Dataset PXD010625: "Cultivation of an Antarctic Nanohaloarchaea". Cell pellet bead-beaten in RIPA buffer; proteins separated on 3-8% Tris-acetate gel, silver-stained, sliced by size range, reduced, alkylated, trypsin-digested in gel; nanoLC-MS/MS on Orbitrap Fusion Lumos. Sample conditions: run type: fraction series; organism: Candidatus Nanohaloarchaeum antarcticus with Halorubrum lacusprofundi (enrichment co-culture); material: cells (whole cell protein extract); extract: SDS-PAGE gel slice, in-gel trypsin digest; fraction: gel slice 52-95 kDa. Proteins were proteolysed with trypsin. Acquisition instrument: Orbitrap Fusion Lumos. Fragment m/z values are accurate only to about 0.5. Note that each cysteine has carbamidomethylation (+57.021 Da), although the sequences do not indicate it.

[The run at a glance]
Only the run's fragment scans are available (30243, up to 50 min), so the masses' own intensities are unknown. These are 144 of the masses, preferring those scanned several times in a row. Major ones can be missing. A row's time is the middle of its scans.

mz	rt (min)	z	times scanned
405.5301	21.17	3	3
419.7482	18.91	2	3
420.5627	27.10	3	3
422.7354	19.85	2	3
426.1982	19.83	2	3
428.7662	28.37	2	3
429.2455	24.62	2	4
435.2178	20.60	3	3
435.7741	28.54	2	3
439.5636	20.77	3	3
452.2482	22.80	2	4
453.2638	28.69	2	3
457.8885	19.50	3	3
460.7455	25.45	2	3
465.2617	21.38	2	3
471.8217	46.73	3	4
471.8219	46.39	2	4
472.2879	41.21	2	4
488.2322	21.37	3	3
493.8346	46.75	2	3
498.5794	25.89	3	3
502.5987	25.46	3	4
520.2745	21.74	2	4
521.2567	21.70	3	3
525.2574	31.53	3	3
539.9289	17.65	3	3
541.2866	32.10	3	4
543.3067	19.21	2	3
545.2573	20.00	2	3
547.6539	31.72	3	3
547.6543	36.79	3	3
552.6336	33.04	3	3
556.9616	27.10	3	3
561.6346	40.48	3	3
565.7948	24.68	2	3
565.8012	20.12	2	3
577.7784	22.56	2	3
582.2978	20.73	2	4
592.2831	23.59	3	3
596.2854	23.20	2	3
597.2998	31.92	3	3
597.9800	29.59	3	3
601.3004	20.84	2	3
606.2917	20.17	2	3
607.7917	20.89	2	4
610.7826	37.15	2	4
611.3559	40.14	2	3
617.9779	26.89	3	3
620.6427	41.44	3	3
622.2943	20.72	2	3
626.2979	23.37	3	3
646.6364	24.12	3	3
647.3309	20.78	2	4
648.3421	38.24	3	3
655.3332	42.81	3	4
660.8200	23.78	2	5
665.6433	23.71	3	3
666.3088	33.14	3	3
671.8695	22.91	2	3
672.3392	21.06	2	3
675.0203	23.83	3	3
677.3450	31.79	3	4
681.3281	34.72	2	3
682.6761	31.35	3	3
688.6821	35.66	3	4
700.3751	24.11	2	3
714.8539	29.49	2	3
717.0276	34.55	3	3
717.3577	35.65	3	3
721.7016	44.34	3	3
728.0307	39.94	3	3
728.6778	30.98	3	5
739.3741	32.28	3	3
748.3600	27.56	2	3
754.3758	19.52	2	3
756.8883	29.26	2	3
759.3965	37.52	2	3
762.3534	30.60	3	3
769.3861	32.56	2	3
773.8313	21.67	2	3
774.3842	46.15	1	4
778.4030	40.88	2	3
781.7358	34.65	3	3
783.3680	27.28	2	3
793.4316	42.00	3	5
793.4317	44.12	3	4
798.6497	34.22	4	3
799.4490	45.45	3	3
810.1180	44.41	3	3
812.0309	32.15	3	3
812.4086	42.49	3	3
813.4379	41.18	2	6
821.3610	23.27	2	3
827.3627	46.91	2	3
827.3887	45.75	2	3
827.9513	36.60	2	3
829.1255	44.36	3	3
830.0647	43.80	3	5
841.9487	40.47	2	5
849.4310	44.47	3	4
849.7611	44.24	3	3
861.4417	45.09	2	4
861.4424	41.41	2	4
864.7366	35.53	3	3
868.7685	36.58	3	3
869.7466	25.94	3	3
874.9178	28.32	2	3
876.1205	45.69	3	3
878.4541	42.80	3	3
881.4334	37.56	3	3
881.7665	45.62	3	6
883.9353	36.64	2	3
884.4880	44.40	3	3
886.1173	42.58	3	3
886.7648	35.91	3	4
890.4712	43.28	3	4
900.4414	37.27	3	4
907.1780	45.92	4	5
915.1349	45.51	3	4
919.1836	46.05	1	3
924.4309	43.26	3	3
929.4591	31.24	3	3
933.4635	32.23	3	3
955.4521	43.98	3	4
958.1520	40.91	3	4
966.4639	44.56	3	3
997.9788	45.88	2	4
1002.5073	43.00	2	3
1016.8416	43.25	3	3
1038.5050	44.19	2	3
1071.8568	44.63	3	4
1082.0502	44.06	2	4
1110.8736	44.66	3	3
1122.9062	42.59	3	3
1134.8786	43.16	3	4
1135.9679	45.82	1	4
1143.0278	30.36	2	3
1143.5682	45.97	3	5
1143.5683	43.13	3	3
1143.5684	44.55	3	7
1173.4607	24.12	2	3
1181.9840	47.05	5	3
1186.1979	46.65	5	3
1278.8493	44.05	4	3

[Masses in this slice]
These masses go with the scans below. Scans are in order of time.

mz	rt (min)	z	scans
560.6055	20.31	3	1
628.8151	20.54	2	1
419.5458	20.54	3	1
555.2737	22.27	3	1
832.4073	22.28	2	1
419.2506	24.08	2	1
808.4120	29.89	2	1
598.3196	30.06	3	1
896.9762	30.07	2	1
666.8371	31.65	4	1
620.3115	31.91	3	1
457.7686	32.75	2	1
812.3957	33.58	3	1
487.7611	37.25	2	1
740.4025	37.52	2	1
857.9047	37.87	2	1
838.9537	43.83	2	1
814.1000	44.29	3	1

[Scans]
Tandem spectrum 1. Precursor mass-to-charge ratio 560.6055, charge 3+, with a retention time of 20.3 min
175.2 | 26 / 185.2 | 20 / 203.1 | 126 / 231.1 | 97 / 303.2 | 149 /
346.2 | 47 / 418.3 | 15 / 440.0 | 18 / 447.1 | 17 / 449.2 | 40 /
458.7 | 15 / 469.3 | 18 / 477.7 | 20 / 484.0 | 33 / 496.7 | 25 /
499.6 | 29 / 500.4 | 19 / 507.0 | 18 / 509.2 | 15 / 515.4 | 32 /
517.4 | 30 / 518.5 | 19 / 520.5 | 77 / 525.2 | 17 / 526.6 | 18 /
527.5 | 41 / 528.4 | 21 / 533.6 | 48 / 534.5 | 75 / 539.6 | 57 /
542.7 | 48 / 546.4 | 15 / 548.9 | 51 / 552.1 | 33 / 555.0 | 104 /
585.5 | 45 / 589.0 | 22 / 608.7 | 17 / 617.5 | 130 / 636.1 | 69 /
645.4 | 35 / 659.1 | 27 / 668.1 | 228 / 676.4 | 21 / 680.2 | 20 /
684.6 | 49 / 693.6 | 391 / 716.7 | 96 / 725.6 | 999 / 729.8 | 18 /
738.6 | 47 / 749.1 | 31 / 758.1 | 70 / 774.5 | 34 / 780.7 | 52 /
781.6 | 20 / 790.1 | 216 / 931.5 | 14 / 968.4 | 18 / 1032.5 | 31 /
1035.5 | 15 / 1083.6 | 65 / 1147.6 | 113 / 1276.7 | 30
Fragment matches: y1 = 175.2 | a2 = 203.1 | b2 = 231.1 | y2 = 303.2 | b3 = 346.2 | y8^2 = 515.4 | y4 = 517.4 | precursor-H2O^3 = 555.0 | y9^2 = 589.0 | y10^2 = 617.5 | y5 = 645.4 | y11^2 = 668.1 | y12-H2O^2 = 716.7 | y12^2 = 725.6 | y6 = 774.5 | y13^2 = 790.1 | b9 = 1035.5
Likeliest peptide: TEDTGM[+15.9949]RVEQVDKR
Probability: 0.99

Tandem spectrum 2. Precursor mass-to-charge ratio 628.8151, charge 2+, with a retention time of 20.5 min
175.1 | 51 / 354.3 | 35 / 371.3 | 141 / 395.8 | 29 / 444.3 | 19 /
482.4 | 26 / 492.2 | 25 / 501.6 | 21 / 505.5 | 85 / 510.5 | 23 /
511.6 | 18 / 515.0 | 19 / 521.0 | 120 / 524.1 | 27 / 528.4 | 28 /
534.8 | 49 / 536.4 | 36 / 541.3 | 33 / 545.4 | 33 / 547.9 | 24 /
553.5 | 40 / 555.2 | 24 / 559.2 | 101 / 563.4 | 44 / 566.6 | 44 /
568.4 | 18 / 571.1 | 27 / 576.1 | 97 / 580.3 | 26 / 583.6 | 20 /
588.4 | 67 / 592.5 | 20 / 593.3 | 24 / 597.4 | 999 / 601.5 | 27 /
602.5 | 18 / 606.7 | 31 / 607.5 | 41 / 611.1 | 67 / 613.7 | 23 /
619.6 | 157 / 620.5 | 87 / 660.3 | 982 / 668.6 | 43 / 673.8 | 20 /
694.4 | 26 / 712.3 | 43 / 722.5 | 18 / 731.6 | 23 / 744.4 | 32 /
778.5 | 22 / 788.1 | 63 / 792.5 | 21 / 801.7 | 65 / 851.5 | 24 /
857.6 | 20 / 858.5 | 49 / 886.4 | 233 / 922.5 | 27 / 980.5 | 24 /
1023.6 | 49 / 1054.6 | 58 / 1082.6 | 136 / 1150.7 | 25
Fragment matches: y1 = 175.1 | y3-NH3 = 354.3 | y3 = 371.3 | y4-H2O = 482.4 | y9^2 = 521.0 | b5 = 545.4 | y5-NH3 = 580.3 | y5 = 597.4 | precursor-H2O^2 = 619.6 | b6 = 660.3 | y6-H2O = 694.4 | y6 = 712.3 | y7-NH3 = 851.5 | b8 = 886.4 | y8-NH3 = 922.5 | y9-NH3 = 1023.6 | a10 = 1054.6 | b10 = 1082.6
Likeliest peptide: SETARDPEPVR
Probability: 0.99

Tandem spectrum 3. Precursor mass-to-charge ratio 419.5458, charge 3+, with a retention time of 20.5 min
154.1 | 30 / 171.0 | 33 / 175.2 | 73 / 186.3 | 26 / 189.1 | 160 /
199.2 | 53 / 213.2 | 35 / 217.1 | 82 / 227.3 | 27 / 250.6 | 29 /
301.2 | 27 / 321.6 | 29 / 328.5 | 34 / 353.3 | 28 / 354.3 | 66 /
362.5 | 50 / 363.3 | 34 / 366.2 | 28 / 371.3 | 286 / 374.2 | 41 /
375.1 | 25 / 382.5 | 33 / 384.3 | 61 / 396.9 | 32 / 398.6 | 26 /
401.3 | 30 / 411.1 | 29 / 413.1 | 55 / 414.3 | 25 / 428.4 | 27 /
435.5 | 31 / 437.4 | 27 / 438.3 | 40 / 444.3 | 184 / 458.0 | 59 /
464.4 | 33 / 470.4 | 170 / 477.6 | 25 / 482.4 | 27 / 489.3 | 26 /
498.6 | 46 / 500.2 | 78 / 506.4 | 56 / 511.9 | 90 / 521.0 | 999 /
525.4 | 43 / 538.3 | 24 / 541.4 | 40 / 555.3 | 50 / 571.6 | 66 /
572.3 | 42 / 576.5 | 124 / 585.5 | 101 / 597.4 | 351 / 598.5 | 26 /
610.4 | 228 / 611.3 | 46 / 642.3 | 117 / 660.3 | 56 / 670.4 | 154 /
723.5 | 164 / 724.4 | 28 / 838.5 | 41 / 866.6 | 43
Same neutral mass as scan 2, at another charge and at about the same time. Recurring here: scan 2's b6, y1, y3, y5 and y9^2.
Fragment matches: y1 = 175.2 | a2 = 189.1 | b2 = 217.1 | y3-H2O = 353.3 | y3 = 371.3 | y8^2 = 470.4 | y9-H2O^2 = 511.9 | y9^2 = 521.0 | y10-H2O^2 = 576.5 | y10^2 = 585.5 | y5 = 597.4 | y5 isotope = 598.5 | b6-H2O = 642.3 | b6 = 660.3
Likeliest peptide: SETARDPEPVR
Probability: 0.99

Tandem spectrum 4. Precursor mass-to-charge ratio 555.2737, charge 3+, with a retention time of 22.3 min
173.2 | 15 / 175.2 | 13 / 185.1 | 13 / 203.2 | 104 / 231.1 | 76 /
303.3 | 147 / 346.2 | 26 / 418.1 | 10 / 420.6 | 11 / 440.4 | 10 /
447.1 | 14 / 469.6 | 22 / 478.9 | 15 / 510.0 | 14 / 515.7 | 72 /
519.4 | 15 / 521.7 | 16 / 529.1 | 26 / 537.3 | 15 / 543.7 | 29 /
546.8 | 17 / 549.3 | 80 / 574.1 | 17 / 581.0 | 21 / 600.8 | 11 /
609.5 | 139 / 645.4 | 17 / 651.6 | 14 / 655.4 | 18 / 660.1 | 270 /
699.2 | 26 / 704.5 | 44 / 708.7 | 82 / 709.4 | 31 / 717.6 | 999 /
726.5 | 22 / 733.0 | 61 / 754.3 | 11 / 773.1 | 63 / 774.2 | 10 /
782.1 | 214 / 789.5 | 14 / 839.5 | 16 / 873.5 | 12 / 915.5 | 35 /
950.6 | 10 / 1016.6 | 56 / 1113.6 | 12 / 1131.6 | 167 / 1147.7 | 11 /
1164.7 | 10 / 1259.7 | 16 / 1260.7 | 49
Compared with scan 1, this peptide measures about 16.00 Da lighter. The peaks in common include scan 1's b2, b3 and y2. Moved by the same mass, divided by the ion's charge: scan 1's y9^2 to 581.0, y10^2 to 609.5, y11^2 to 660.1, y12^2 to 717.6, y13^2 to 782.1.
Fragment matches: a2 = 203.2 | b2 = 231.1 | y2 = 303.3 | b3 = 346.2 | precursor-H2O^3 = 549.3 | y9^2 = 581.0 | y10^2 = 609.5 | y11^2 = 660.1 | y12-H2O^2 = 708.7 | y12^2 = 717.6 | y13^2 = 782.1
Likeliest peptide: TEDTGMRVEQVDKR
Probability: 0.99

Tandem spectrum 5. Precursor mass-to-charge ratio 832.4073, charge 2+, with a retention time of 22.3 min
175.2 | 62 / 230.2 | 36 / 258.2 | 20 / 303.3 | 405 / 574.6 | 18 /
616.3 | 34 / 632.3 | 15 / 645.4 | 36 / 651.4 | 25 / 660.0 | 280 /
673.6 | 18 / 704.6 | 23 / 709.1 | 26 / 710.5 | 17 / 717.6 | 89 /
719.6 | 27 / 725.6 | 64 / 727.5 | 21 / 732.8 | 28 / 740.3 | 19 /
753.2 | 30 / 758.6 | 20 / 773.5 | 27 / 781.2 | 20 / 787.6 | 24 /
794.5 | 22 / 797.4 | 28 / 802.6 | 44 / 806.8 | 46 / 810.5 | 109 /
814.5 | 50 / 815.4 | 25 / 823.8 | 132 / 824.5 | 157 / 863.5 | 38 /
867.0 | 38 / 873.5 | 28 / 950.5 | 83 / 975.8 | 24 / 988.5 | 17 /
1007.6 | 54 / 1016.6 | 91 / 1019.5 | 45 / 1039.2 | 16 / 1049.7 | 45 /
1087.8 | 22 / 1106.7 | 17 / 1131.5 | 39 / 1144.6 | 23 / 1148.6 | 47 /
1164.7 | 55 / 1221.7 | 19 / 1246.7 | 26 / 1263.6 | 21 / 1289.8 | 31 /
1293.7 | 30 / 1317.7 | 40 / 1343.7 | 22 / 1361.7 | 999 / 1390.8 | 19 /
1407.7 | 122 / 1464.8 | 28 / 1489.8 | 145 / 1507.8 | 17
Same neutral mass as scan 4, at another charge and at about the same time. Shared peaks include scan 4's y2, y11^2 and y12^2.
Fragment matches: y1 = 175.2 | y2 = 303.3 | y5 = 645.4 | y11^2 = 660.0 | y12^2 = 717.6 | precursor-H2O^2 = 823.8 | b9 = 1019.5 | b11 = 1246.7 | b12-H2O = 1343.7 | b12 = 1361.7 | b13 = 1489.8
Likeliest peptide: TEDTGMRVEQVDKR
Probability: 0.99

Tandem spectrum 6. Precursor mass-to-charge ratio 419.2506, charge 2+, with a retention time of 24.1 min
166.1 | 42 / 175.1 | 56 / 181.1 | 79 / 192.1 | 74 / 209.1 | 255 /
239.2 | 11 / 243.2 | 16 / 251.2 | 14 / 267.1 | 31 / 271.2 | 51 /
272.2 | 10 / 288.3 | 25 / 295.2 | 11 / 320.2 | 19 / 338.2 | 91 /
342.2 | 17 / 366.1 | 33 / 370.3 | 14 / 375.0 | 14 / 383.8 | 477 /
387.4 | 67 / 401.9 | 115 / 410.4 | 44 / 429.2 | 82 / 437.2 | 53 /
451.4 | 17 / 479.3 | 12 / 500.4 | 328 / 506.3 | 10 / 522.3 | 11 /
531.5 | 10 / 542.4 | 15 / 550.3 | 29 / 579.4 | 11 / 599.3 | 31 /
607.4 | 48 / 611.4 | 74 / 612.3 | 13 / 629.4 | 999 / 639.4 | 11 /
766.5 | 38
Fragment matches: y1 = 175.1 | a2 = 181.1 | b2-NH3 = 192.1 | b2 = 209.1 | y2-NH3 = 271.2 | y2 = 288.3 | b3 = 338.2 | y6^2 = 383.8 | y3 = 387.4 | precursor-H2O^2 = 410.4 | y4 = 500.4 | b5 = 550.3 | y5-H2O = 611.4 | y5-H2O isotope = 612.3 | y5 = 629.4 | y6 = 766.5
Likeliest peptide: AHELVIR
Probability: 0.99

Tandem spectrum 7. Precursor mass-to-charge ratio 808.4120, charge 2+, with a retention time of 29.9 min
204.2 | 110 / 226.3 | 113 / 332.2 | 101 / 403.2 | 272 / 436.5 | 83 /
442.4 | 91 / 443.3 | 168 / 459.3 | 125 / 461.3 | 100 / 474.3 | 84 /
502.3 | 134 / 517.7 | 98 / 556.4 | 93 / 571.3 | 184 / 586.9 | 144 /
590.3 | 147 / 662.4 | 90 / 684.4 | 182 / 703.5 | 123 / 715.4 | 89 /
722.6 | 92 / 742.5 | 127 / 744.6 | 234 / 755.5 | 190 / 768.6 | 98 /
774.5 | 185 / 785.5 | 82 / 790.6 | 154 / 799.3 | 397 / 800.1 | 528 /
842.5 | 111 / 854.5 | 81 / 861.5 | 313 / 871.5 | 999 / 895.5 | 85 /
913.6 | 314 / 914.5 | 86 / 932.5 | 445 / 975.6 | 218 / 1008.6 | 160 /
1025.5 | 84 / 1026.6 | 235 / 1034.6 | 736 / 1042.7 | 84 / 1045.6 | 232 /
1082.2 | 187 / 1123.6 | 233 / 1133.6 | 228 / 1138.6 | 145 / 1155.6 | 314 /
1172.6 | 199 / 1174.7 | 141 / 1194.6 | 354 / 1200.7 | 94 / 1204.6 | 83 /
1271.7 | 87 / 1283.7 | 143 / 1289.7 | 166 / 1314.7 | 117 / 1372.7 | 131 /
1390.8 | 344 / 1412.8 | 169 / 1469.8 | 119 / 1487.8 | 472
Fragment matches: y2 = 204.2 | b2 = 226.3 | b4 = 442.4 | y4-H2O = 443.3 | y4 = 461.3 | b5 = 571.3 | y5 = 590.3 | b6 = 684.4 | y6 = 703.5 | y14^2 = 744.6 | b7 = 755.5 | y7 = 774.5 | precursor-H2O^2 = 799.3 | b8 = 842.5 | y8 = 861.5 | b9-H2O = 895.5 | b9 = 913.6 | y9 = 932.5 | b10-H2O = 1008.6 | b10 = 1026.6 | y10 = 1045.6 | b11-NH3 = 1138.6 | b11 = 1155.6 | y11 = 1174.7 | y12-H2O = 1271.7 | b12 = 1283.7 | y12 = 1289.7 | y13-H2O = 1372.7 | y13 = 1390.8 | b13 = 1412.8 | b14 = 1469.8 | y14 = 1487.8
Likeliest peptide: KPTDEIASALEQEGK
Probability: 0.99

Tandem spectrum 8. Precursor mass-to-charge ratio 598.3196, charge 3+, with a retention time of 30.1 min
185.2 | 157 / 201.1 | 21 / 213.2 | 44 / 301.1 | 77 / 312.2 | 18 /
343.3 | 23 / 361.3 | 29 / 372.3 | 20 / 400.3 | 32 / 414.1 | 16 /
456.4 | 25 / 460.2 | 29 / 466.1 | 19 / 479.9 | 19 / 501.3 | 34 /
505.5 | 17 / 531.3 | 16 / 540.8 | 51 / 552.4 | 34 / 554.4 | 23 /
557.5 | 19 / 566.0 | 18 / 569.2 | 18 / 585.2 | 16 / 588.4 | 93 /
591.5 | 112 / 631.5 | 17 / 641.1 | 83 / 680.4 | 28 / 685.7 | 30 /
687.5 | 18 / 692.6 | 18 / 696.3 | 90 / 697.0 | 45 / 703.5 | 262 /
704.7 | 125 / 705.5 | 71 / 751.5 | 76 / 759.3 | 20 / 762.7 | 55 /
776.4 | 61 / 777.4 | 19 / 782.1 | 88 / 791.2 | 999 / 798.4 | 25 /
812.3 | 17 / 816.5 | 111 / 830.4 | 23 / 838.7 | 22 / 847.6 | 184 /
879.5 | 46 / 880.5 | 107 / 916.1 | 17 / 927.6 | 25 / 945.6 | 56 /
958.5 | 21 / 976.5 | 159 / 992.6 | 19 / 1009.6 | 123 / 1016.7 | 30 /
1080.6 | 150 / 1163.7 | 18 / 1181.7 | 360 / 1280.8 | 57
Fragment matches: a2 = 185.2 | b2 = 213.2 | y9^2 = 540.8 | y4 = 552.4 | y10^2 = 591.5 | y11^2 = 641.1 | y5 = 680.4 | y6 = 751.5 | y13^2 = 762.7 | y14-H2O^2 = 782.1 | y14^2 = 791.2 | y15^2 = 847.6 | y7 = 880.5 | y8 = 1009.6 | y9 = 1080.6 | y10 = 1181.7 | y11 = 1280.8
Likeliest peptide: VIGDQVTAEEAKTYLR
Probability: 0.99

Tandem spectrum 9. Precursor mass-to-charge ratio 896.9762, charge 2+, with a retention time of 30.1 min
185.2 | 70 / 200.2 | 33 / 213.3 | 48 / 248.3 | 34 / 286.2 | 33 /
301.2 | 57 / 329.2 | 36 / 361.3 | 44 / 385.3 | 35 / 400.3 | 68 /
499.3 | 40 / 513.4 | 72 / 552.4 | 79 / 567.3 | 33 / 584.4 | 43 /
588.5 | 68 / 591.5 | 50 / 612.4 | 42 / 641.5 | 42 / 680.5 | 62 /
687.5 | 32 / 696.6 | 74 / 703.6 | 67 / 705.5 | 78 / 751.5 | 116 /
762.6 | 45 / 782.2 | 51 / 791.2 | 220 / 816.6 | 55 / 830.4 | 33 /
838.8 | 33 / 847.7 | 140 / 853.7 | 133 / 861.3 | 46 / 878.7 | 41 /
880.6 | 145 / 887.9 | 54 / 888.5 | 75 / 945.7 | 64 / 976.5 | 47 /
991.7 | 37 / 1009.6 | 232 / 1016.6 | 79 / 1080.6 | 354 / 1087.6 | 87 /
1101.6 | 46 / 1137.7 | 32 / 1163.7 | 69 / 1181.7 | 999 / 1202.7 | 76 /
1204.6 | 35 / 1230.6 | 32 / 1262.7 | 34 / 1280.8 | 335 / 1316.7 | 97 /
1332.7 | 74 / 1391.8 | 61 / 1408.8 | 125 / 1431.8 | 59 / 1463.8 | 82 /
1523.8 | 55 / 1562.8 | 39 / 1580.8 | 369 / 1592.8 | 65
Same neutral mass as scan 8, in a different charge state and at about the same time. The peaks in common include that scan's y8, y9, y10, y10^2, y11, y13^2, y14^2 and y15^2.
Fragment matches: a2 = 185.2 | b2 = 213.3 | b4 = 385.3 | b5 = 513.4 | y4 = 552.4 | a6 = 584.4 | y10^2 = 591.5 | b6 = 612.4 | y5 = 680.5 | y6 = 751.5 | y13^2 = 762.6 | y14^2 = 791.2 | y15^2 = 847.7 | y7 = 880.6 | y8-H2O = 991.7 | y8 = 1009.6 | y9 = 1080.6 | y10-H2O = 1163.7 | y10 = 1181.7 | y11-H2O = 1262.7 | y11 = 1280.8 | y12-NH3 = 1391.8 | y12 = 1408.8 | y13 = 1523.8 | y14-H2O = 1562.8 | y14 = 1580.8
Likeliest peptide: VIGDQVTAEEAKTYLR
Probability: 0.99

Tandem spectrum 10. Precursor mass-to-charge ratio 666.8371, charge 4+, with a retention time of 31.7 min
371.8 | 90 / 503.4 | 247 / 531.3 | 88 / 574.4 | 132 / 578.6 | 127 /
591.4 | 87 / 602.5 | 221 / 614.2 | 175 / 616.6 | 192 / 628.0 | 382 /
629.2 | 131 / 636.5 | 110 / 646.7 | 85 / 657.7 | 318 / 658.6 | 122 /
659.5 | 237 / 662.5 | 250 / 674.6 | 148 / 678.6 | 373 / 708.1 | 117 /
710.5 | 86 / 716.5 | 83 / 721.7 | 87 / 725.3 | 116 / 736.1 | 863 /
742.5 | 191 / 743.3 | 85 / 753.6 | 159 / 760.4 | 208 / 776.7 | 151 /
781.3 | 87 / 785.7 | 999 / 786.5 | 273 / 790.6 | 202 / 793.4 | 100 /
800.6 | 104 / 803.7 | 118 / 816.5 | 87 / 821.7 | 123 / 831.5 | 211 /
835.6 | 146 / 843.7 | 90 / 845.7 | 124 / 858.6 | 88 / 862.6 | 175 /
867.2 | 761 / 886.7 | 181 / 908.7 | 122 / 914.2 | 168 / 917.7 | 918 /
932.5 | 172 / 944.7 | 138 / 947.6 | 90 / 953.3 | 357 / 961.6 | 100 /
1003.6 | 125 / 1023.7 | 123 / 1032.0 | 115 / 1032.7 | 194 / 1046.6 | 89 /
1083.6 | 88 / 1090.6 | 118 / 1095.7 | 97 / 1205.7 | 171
Fragment matches: b5 = 503.4 | y9^2 or y14^3 = 578.6 | b6 = 602.5 | y5 = 636.5 | b7 = 659.5 | precursor-H2O^4 = 662.5 | y11^2 = 678.6 | y12^2 = 736.1 | b8-H2O = 742.5 | b8-H2O isotope = 743.3 | b8 = 760.4 | y13^2 = 785.7 | b9 = 831.5 | y14^2 = 867.2 | y15^2 = 917.7 | b10 = 932.5 | y16^2 = 953.3 | y17^2 = 1003.6 | b11 = 1095.7
Likeliest peptide: RGFAAVGTATYVDEAFSREPIHNR
Probability: 0.99

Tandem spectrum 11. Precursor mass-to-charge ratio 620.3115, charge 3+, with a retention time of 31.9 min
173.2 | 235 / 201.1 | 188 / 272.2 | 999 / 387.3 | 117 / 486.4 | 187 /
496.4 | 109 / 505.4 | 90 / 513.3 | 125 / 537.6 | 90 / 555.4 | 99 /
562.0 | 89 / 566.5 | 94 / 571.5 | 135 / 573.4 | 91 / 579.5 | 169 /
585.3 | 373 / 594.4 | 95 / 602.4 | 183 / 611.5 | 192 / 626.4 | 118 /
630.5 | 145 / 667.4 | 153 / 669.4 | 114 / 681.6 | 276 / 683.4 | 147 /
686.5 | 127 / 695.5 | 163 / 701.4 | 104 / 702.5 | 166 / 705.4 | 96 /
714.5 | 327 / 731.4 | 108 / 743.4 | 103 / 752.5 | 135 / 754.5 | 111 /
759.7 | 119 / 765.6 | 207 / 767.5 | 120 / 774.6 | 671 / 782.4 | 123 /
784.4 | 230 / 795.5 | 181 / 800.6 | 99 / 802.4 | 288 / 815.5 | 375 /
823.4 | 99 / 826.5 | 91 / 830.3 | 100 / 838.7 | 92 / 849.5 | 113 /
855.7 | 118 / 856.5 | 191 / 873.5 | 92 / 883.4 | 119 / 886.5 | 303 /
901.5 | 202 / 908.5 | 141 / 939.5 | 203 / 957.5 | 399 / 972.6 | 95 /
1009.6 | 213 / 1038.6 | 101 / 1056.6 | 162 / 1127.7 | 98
Fragment matches: a2 = 173.2 | b2 = 201.1 | y2 or b3 = 272.2 | y3 or b4 = 387.3 | y4 = 486.4 | b12-H2O^2 = 513.3 | y5 = 585.3 | b7 = 630.5 | y6 = 714.5 | b8 = 731.4 | b9-H2O = 784.4 | b9 = 802.4 | y7 = 815.5 | b10-H2O = 883.4 | y8 = 886.5 | b10 = 901.5 | y9 = 957.5 | b11 = 972.6 | y10 = 1056.6 | y11 = 1127.7
Likeliest peptide: SLADADGTAVAATEVVDPR selected as M+1
Probability: 0.99

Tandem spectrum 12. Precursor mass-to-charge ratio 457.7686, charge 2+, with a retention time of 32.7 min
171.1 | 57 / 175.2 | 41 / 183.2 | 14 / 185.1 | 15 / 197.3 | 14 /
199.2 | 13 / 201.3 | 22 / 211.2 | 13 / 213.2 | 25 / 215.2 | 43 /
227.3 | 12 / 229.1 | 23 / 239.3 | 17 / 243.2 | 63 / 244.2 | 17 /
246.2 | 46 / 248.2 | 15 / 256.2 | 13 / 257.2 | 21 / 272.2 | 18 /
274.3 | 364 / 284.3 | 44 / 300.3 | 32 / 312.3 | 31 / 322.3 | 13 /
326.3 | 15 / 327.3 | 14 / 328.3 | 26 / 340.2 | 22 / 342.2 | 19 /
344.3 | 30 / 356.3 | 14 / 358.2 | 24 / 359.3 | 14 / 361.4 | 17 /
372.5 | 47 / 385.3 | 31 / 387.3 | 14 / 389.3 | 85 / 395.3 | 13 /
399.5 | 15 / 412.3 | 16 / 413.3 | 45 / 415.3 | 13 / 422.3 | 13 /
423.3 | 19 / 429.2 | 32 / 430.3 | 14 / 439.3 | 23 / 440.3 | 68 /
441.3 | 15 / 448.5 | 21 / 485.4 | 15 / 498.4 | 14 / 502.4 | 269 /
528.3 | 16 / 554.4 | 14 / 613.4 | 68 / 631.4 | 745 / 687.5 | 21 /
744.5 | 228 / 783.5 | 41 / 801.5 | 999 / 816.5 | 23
Fragment matches: b2 = 171.1 | y1 = 175.2 | y2-NH3 = 257.2 | y2 = 274.3 | b3 = 284.3 | a4 = 385.3 | y3 = 389.3 | b4 = 413.3 | y4 = 502.4 | y5 = 631.4 | y6 = 744.5 | y7-H2O = 783.5 | y7 = 801.5
Likeliest peptide: LGIEIDVR
Probability: 0.99

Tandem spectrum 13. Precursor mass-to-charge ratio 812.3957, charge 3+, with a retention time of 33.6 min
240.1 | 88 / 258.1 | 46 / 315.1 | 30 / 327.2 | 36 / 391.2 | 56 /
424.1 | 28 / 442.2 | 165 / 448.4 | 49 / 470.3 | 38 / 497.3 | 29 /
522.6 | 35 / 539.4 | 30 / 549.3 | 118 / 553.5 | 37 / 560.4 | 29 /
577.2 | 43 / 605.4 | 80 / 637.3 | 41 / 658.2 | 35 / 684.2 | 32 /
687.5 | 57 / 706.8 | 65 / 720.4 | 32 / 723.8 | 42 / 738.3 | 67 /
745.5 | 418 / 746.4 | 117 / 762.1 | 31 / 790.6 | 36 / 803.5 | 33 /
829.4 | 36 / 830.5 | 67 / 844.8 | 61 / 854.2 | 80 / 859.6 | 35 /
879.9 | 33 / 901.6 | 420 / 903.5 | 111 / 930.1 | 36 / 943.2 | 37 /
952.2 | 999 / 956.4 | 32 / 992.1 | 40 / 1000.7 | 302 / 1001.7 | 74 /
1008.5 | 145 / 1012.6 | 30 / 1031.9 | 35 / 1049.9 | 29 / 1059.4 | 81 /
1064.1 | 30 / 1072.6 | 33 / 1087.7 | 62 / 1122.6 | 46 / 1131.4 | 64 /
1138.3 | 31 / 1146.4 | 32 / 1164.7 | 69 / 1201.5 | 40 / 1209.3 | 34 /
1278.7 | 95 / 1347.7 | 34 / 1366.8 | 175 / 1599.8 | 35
Fragment matches: y11^2 = 687.5 | y13^2 = 803.5 | b9 = 830.5 | y14^2 = 854.2 | y15^2 = 903.5 | y16^2 = 952.2 | y17^2 = 1008.5 | y8 or y18^2 = 1059.4 | y19^2 = 1087.7
Likeliest peptide: SSSGTLPVTMTNAEEDLRIEER
Probability: 0.99

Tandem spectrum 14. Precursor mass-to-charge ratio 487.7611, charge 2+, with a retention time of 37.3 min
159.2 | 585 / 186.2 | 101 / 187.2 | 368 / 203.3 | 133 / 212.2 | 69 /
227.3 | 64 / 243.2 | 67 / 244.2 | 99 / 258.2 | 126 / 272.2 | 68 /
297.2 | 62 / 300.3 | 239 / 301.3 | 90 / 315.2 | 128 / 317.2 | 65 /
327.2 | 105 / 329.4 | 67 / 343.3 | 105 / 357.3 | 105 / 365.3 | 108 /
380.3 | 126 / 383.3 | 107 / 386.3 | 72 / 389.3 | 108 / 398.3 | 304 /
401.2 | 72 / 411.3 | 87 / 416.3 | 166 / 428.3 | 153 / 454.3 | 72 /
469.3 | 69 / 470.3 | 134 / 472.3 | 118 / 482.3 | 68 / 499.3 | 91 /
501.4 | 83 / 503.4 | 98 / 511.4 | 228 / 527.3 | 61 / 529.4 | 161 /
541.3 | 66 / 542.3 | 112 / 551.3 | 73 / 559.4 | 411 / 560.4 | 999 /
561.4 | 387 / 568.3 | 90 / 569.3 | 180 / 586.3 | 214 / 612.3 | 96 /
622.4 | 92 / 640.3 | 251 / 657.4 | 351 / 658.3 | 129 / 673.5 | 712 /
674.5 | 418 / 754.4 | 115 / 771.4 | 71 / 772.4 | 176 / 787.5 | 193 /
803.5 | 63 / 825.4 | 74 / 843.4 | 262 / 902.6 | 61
Fragment matches: a2 = 159.2 | b2 = 187.2 | y2 = 203.3 | b3 = 258.2 | y3-NH3 = 300.3 | b4-H2O = 327.2 | b5-H2O = 398.3 | b5 = 416.3 | y4-H2O = 428.3 | b6-H2O = 511.4 | b6 = 529.4 | y5-H2O = 541.3 | y5-NH3 = 542.3 | y5 = 559.4 | b7-H2O = 640.3 | b8-H2O = 754.4 | y8-NH3 = 771.4 | b8 = 772.4 | b9-H2O = 825.4 | b9 = 843.4
Likeliest peptide: SVASALENAL
Probability: 0.95

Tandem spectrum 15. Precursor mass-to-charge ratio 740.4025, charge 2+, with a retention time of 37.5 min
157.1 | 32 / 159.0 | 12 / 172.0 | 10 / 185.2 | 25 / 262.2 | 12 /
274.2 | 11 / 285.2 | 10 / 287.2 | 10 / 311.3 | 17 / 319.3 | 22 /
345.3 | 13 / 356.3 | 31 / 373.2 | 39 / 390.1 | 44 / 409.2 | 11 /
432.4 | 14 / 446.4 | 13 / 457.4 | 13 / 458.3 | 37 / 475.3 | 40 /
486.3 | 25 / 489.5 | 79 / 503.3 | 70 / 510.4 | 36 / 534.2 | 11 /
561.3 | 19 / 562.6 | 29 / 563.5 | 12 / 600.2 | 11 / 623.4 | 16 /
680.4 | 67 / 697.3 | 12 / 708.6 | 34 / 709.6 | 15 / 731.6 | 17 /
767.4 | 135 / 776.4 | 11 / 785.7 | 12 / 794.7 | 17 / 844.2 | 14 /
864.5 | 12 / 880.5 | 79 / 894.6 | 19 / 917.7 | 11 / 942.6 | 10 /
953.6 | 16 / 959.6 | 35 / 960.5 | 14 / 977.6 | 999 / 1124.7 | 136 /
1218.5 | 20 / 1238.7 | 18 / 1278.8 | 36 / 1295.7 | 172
Fragment matches: y1-H2O = 157.1 | y2 = 262.2 | b3 = 356.3 | y3 = 409.2 | a4 = 475.3 | b4-NH3 = 486.3 | y9^2 = 489.5 | b4 = 503.3 | y4 = 510.4 | y5 = 623.4 | y6 = 680.4 | y7 = 767.4 | y8 = 880.5 | y9-H2O = 959.6 | y9 = 977.6 | y10 = 1124.7
Likeliest peptide: IQNFPISGITFSR
Probability: 0.99

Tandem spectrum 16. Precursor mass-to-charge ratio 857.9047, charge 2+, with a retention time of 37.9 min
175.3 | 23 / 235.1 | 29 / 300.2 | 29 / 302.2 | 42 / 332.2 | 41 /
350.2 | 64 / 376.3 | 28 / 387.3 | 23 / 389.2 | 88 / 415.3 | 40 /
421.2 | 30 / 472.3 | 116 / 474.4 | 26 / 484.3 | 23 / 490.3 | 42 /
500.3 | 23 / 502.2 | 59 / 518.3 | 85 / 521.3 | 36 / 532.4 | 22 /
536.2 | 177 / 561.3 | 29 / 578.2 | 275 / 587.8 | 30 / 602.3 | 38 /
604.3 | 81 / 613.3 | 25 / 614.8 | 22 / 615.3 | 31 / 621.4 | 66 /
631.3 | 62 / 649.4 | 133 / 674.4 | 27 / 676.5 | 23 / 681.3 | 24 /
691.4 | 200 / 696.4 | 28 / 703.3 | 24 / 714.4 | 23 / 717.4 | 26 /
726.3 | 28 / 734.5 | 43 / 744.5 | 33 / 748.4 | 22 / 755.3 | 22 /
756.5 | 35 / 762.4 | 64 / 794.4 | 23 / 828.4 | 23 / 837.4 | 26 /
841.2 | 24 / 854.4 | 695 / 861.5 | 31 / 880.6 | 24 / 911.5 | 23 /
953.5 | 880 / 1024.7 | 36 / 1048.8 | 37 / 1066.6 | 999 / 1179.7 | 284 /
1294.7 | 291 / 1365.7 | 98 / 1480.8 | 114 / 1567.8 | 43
Fragment matches: y1 = 175.3 | b2 = 235.1 | b3-H2O = 332.2 | b3 = 350.2 | b4 = 421.2 | b5-H2O = 518.3 | y4 = 521.3 | b5 = 536.2 | y5-NH3 = 561.3 | y5 = 578.2 | a6 = 621.4 | b6-H2O = 631.3 | b6 = 649.4 | y6 = 691.4 | a7 = 734.5 | b7-H2O = 744.5 | b7 = 762.4 | y7-NH3 = 837.4 | y7 = 854.4 | b8 = 861.5 | y8 = 953.5 | b9 = 1024.7 | y9 = 1066.6 | y10 = 1179.7 | y11 = 1294.7 | y12 = 1365.7 | y13 = 1480.8 | y14 = 1567.8
Likeliest peptide: FSDADIIVYIGCGER
Probability: 0.99

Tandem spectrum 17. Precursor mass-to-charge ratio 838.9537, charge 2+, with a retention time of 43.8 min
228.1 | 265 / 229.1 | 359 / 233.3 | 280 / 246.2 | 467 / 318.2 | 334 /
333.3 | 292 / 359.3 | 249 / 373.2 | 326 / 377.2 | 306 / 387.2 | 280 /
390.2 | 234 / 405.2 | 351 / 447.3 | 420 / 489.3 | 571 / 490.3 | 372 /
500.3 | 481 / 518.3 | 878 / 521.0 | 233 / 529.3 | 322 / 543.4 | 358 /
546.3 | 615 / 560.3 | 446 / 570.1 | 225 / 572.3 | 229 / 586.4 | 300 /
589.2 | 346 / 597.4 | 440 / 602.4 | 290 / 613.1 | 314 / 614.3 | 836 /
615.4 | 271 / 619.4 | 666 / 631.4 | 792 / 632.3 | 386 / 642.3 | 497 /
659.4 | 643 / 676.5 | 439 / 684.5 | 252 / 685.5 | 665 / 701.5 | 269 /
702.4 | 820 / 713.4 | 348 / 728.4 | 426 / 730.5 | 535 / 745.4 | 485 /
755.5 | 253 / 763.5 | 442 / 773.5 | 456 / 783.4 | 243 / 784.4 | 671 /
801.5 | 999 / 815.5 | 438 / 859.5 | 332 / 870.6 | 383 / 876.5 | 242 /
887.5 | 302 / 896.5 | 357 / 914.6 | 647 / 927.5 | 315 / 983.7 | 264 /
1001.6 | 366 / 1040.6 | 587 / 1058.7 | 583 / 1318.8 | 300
Fragment matches: y2-H2O = 228.1 | y2 = 246.2 | y3 = 359.3 | a4 = 390.2 | b5-NH3 = 529.3 | b5 = 546.3 | y5-NH3 = 602.4 | y5 = 619.4 | b6-NH3 = 642.3 | b6 = 659.4 | y6 = 676.5 | b7-NH3 = 713.4 | b7 = 730.5 | y7 = 763.5 | b8-H2O = 783.4 | b8 = 801.5 | y8 = 876.5 | b9 = 914.6 | b10-H2O = 983.7 | b10 = 1001.6 | b11-H2O = 1040.6 | b11 = 1058.7 | b13 = 1318.8
Likeliest peptide: VNGFQIAAISGPYLNL
Probability: 0.99

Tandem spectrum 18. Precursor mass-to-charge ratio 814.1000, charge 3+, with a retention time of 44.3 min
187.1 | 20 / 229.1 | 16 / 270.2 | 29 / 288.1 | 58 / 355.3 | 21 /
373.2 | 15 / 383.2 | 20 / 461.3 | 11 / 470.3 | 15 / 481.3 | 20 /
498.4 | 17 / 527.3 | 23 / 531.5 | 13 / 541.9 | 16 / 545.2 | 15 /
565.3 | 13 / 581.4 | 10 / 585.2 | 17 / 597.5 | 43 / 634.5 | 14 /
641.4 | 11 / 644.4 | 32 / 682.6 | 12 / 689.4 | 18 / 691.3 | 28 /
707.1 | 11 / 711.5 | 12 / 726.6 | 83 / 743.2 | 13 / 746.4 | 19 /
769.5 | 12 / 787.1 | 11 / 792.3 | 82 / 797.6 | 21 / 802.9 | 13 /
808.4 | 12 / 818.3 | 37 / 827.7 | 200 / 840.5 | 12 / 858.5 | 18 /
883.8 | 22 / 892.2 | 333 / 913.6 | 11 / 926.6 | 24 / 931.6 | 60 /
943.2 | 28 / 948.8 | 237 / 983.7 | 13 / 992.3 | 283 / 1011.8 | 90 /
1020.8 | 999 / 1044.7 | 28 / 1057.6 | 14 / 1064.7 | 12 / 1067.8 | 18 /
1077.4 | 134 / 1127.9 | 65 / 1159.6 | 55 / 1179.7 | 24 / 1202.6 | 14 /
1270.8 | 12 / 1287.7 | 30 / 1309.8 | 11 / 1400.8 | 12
Fragment matches: b2 = 187.1 | y4-NH3 = 481.3 | b6-H2O = 527.3 | y5 = 597.5 | y12^2 = 691.3 | y6 or y13^2 = 726.6 | y14^2 = 792.3 | y7 = 797.6 | y15^2 = 827.7 | y16^2 = 892.2 | y8 = 926.6 | y17^2 = 948.8 | y18^2 = 992.3 | b20-H2O^2 or y19-H2O^2 = 1011.8 | y19^2 or b20^2 = 1020.8 | y20^2 or b21^2 = 1077.4 | y21^2 = 1127.9
Likeliest peptide: ADTLGSLEAMANALREAEVPILR
Probability: 0.99

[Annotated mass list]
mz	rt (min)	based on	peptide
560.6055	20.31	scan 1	TEDTGM[+15.9949]RVEQVDKR
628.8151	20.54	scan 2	SETARDPEPVR
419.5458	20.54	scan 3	SETARDPEPVR
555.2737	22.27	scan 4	TEDTGMRVEQVDKR
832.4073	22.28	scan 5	TEDTGMRVEQVDKR
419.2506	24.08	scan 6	AHELVIR
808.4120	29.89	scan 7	KPTDEIASALEQEGK
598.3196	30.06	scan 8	VIGDQVTAEEAKTYLR
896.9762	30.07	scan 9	VIGDQVTAEEAKTYLR
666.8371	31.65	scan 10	RGFAAVGTATYVDEAFSREPIHNR
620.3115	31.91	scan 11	SLADADGTAVAATEVVDPR selected as M+1
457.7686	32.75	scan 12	LGIEIDVR
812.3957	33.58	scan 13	SSSGTLPVTMTNAEEDLRIEER
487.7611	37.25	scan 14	SVASALENAL
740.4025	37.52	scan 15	IQNFPISGITFSR
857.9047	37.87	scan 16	FSDADIIVYIGCGER
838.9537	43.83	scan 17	VNGFQIAAISGPYLNL
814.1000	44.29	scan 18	ADTLGSLEAMANALREAEVPILR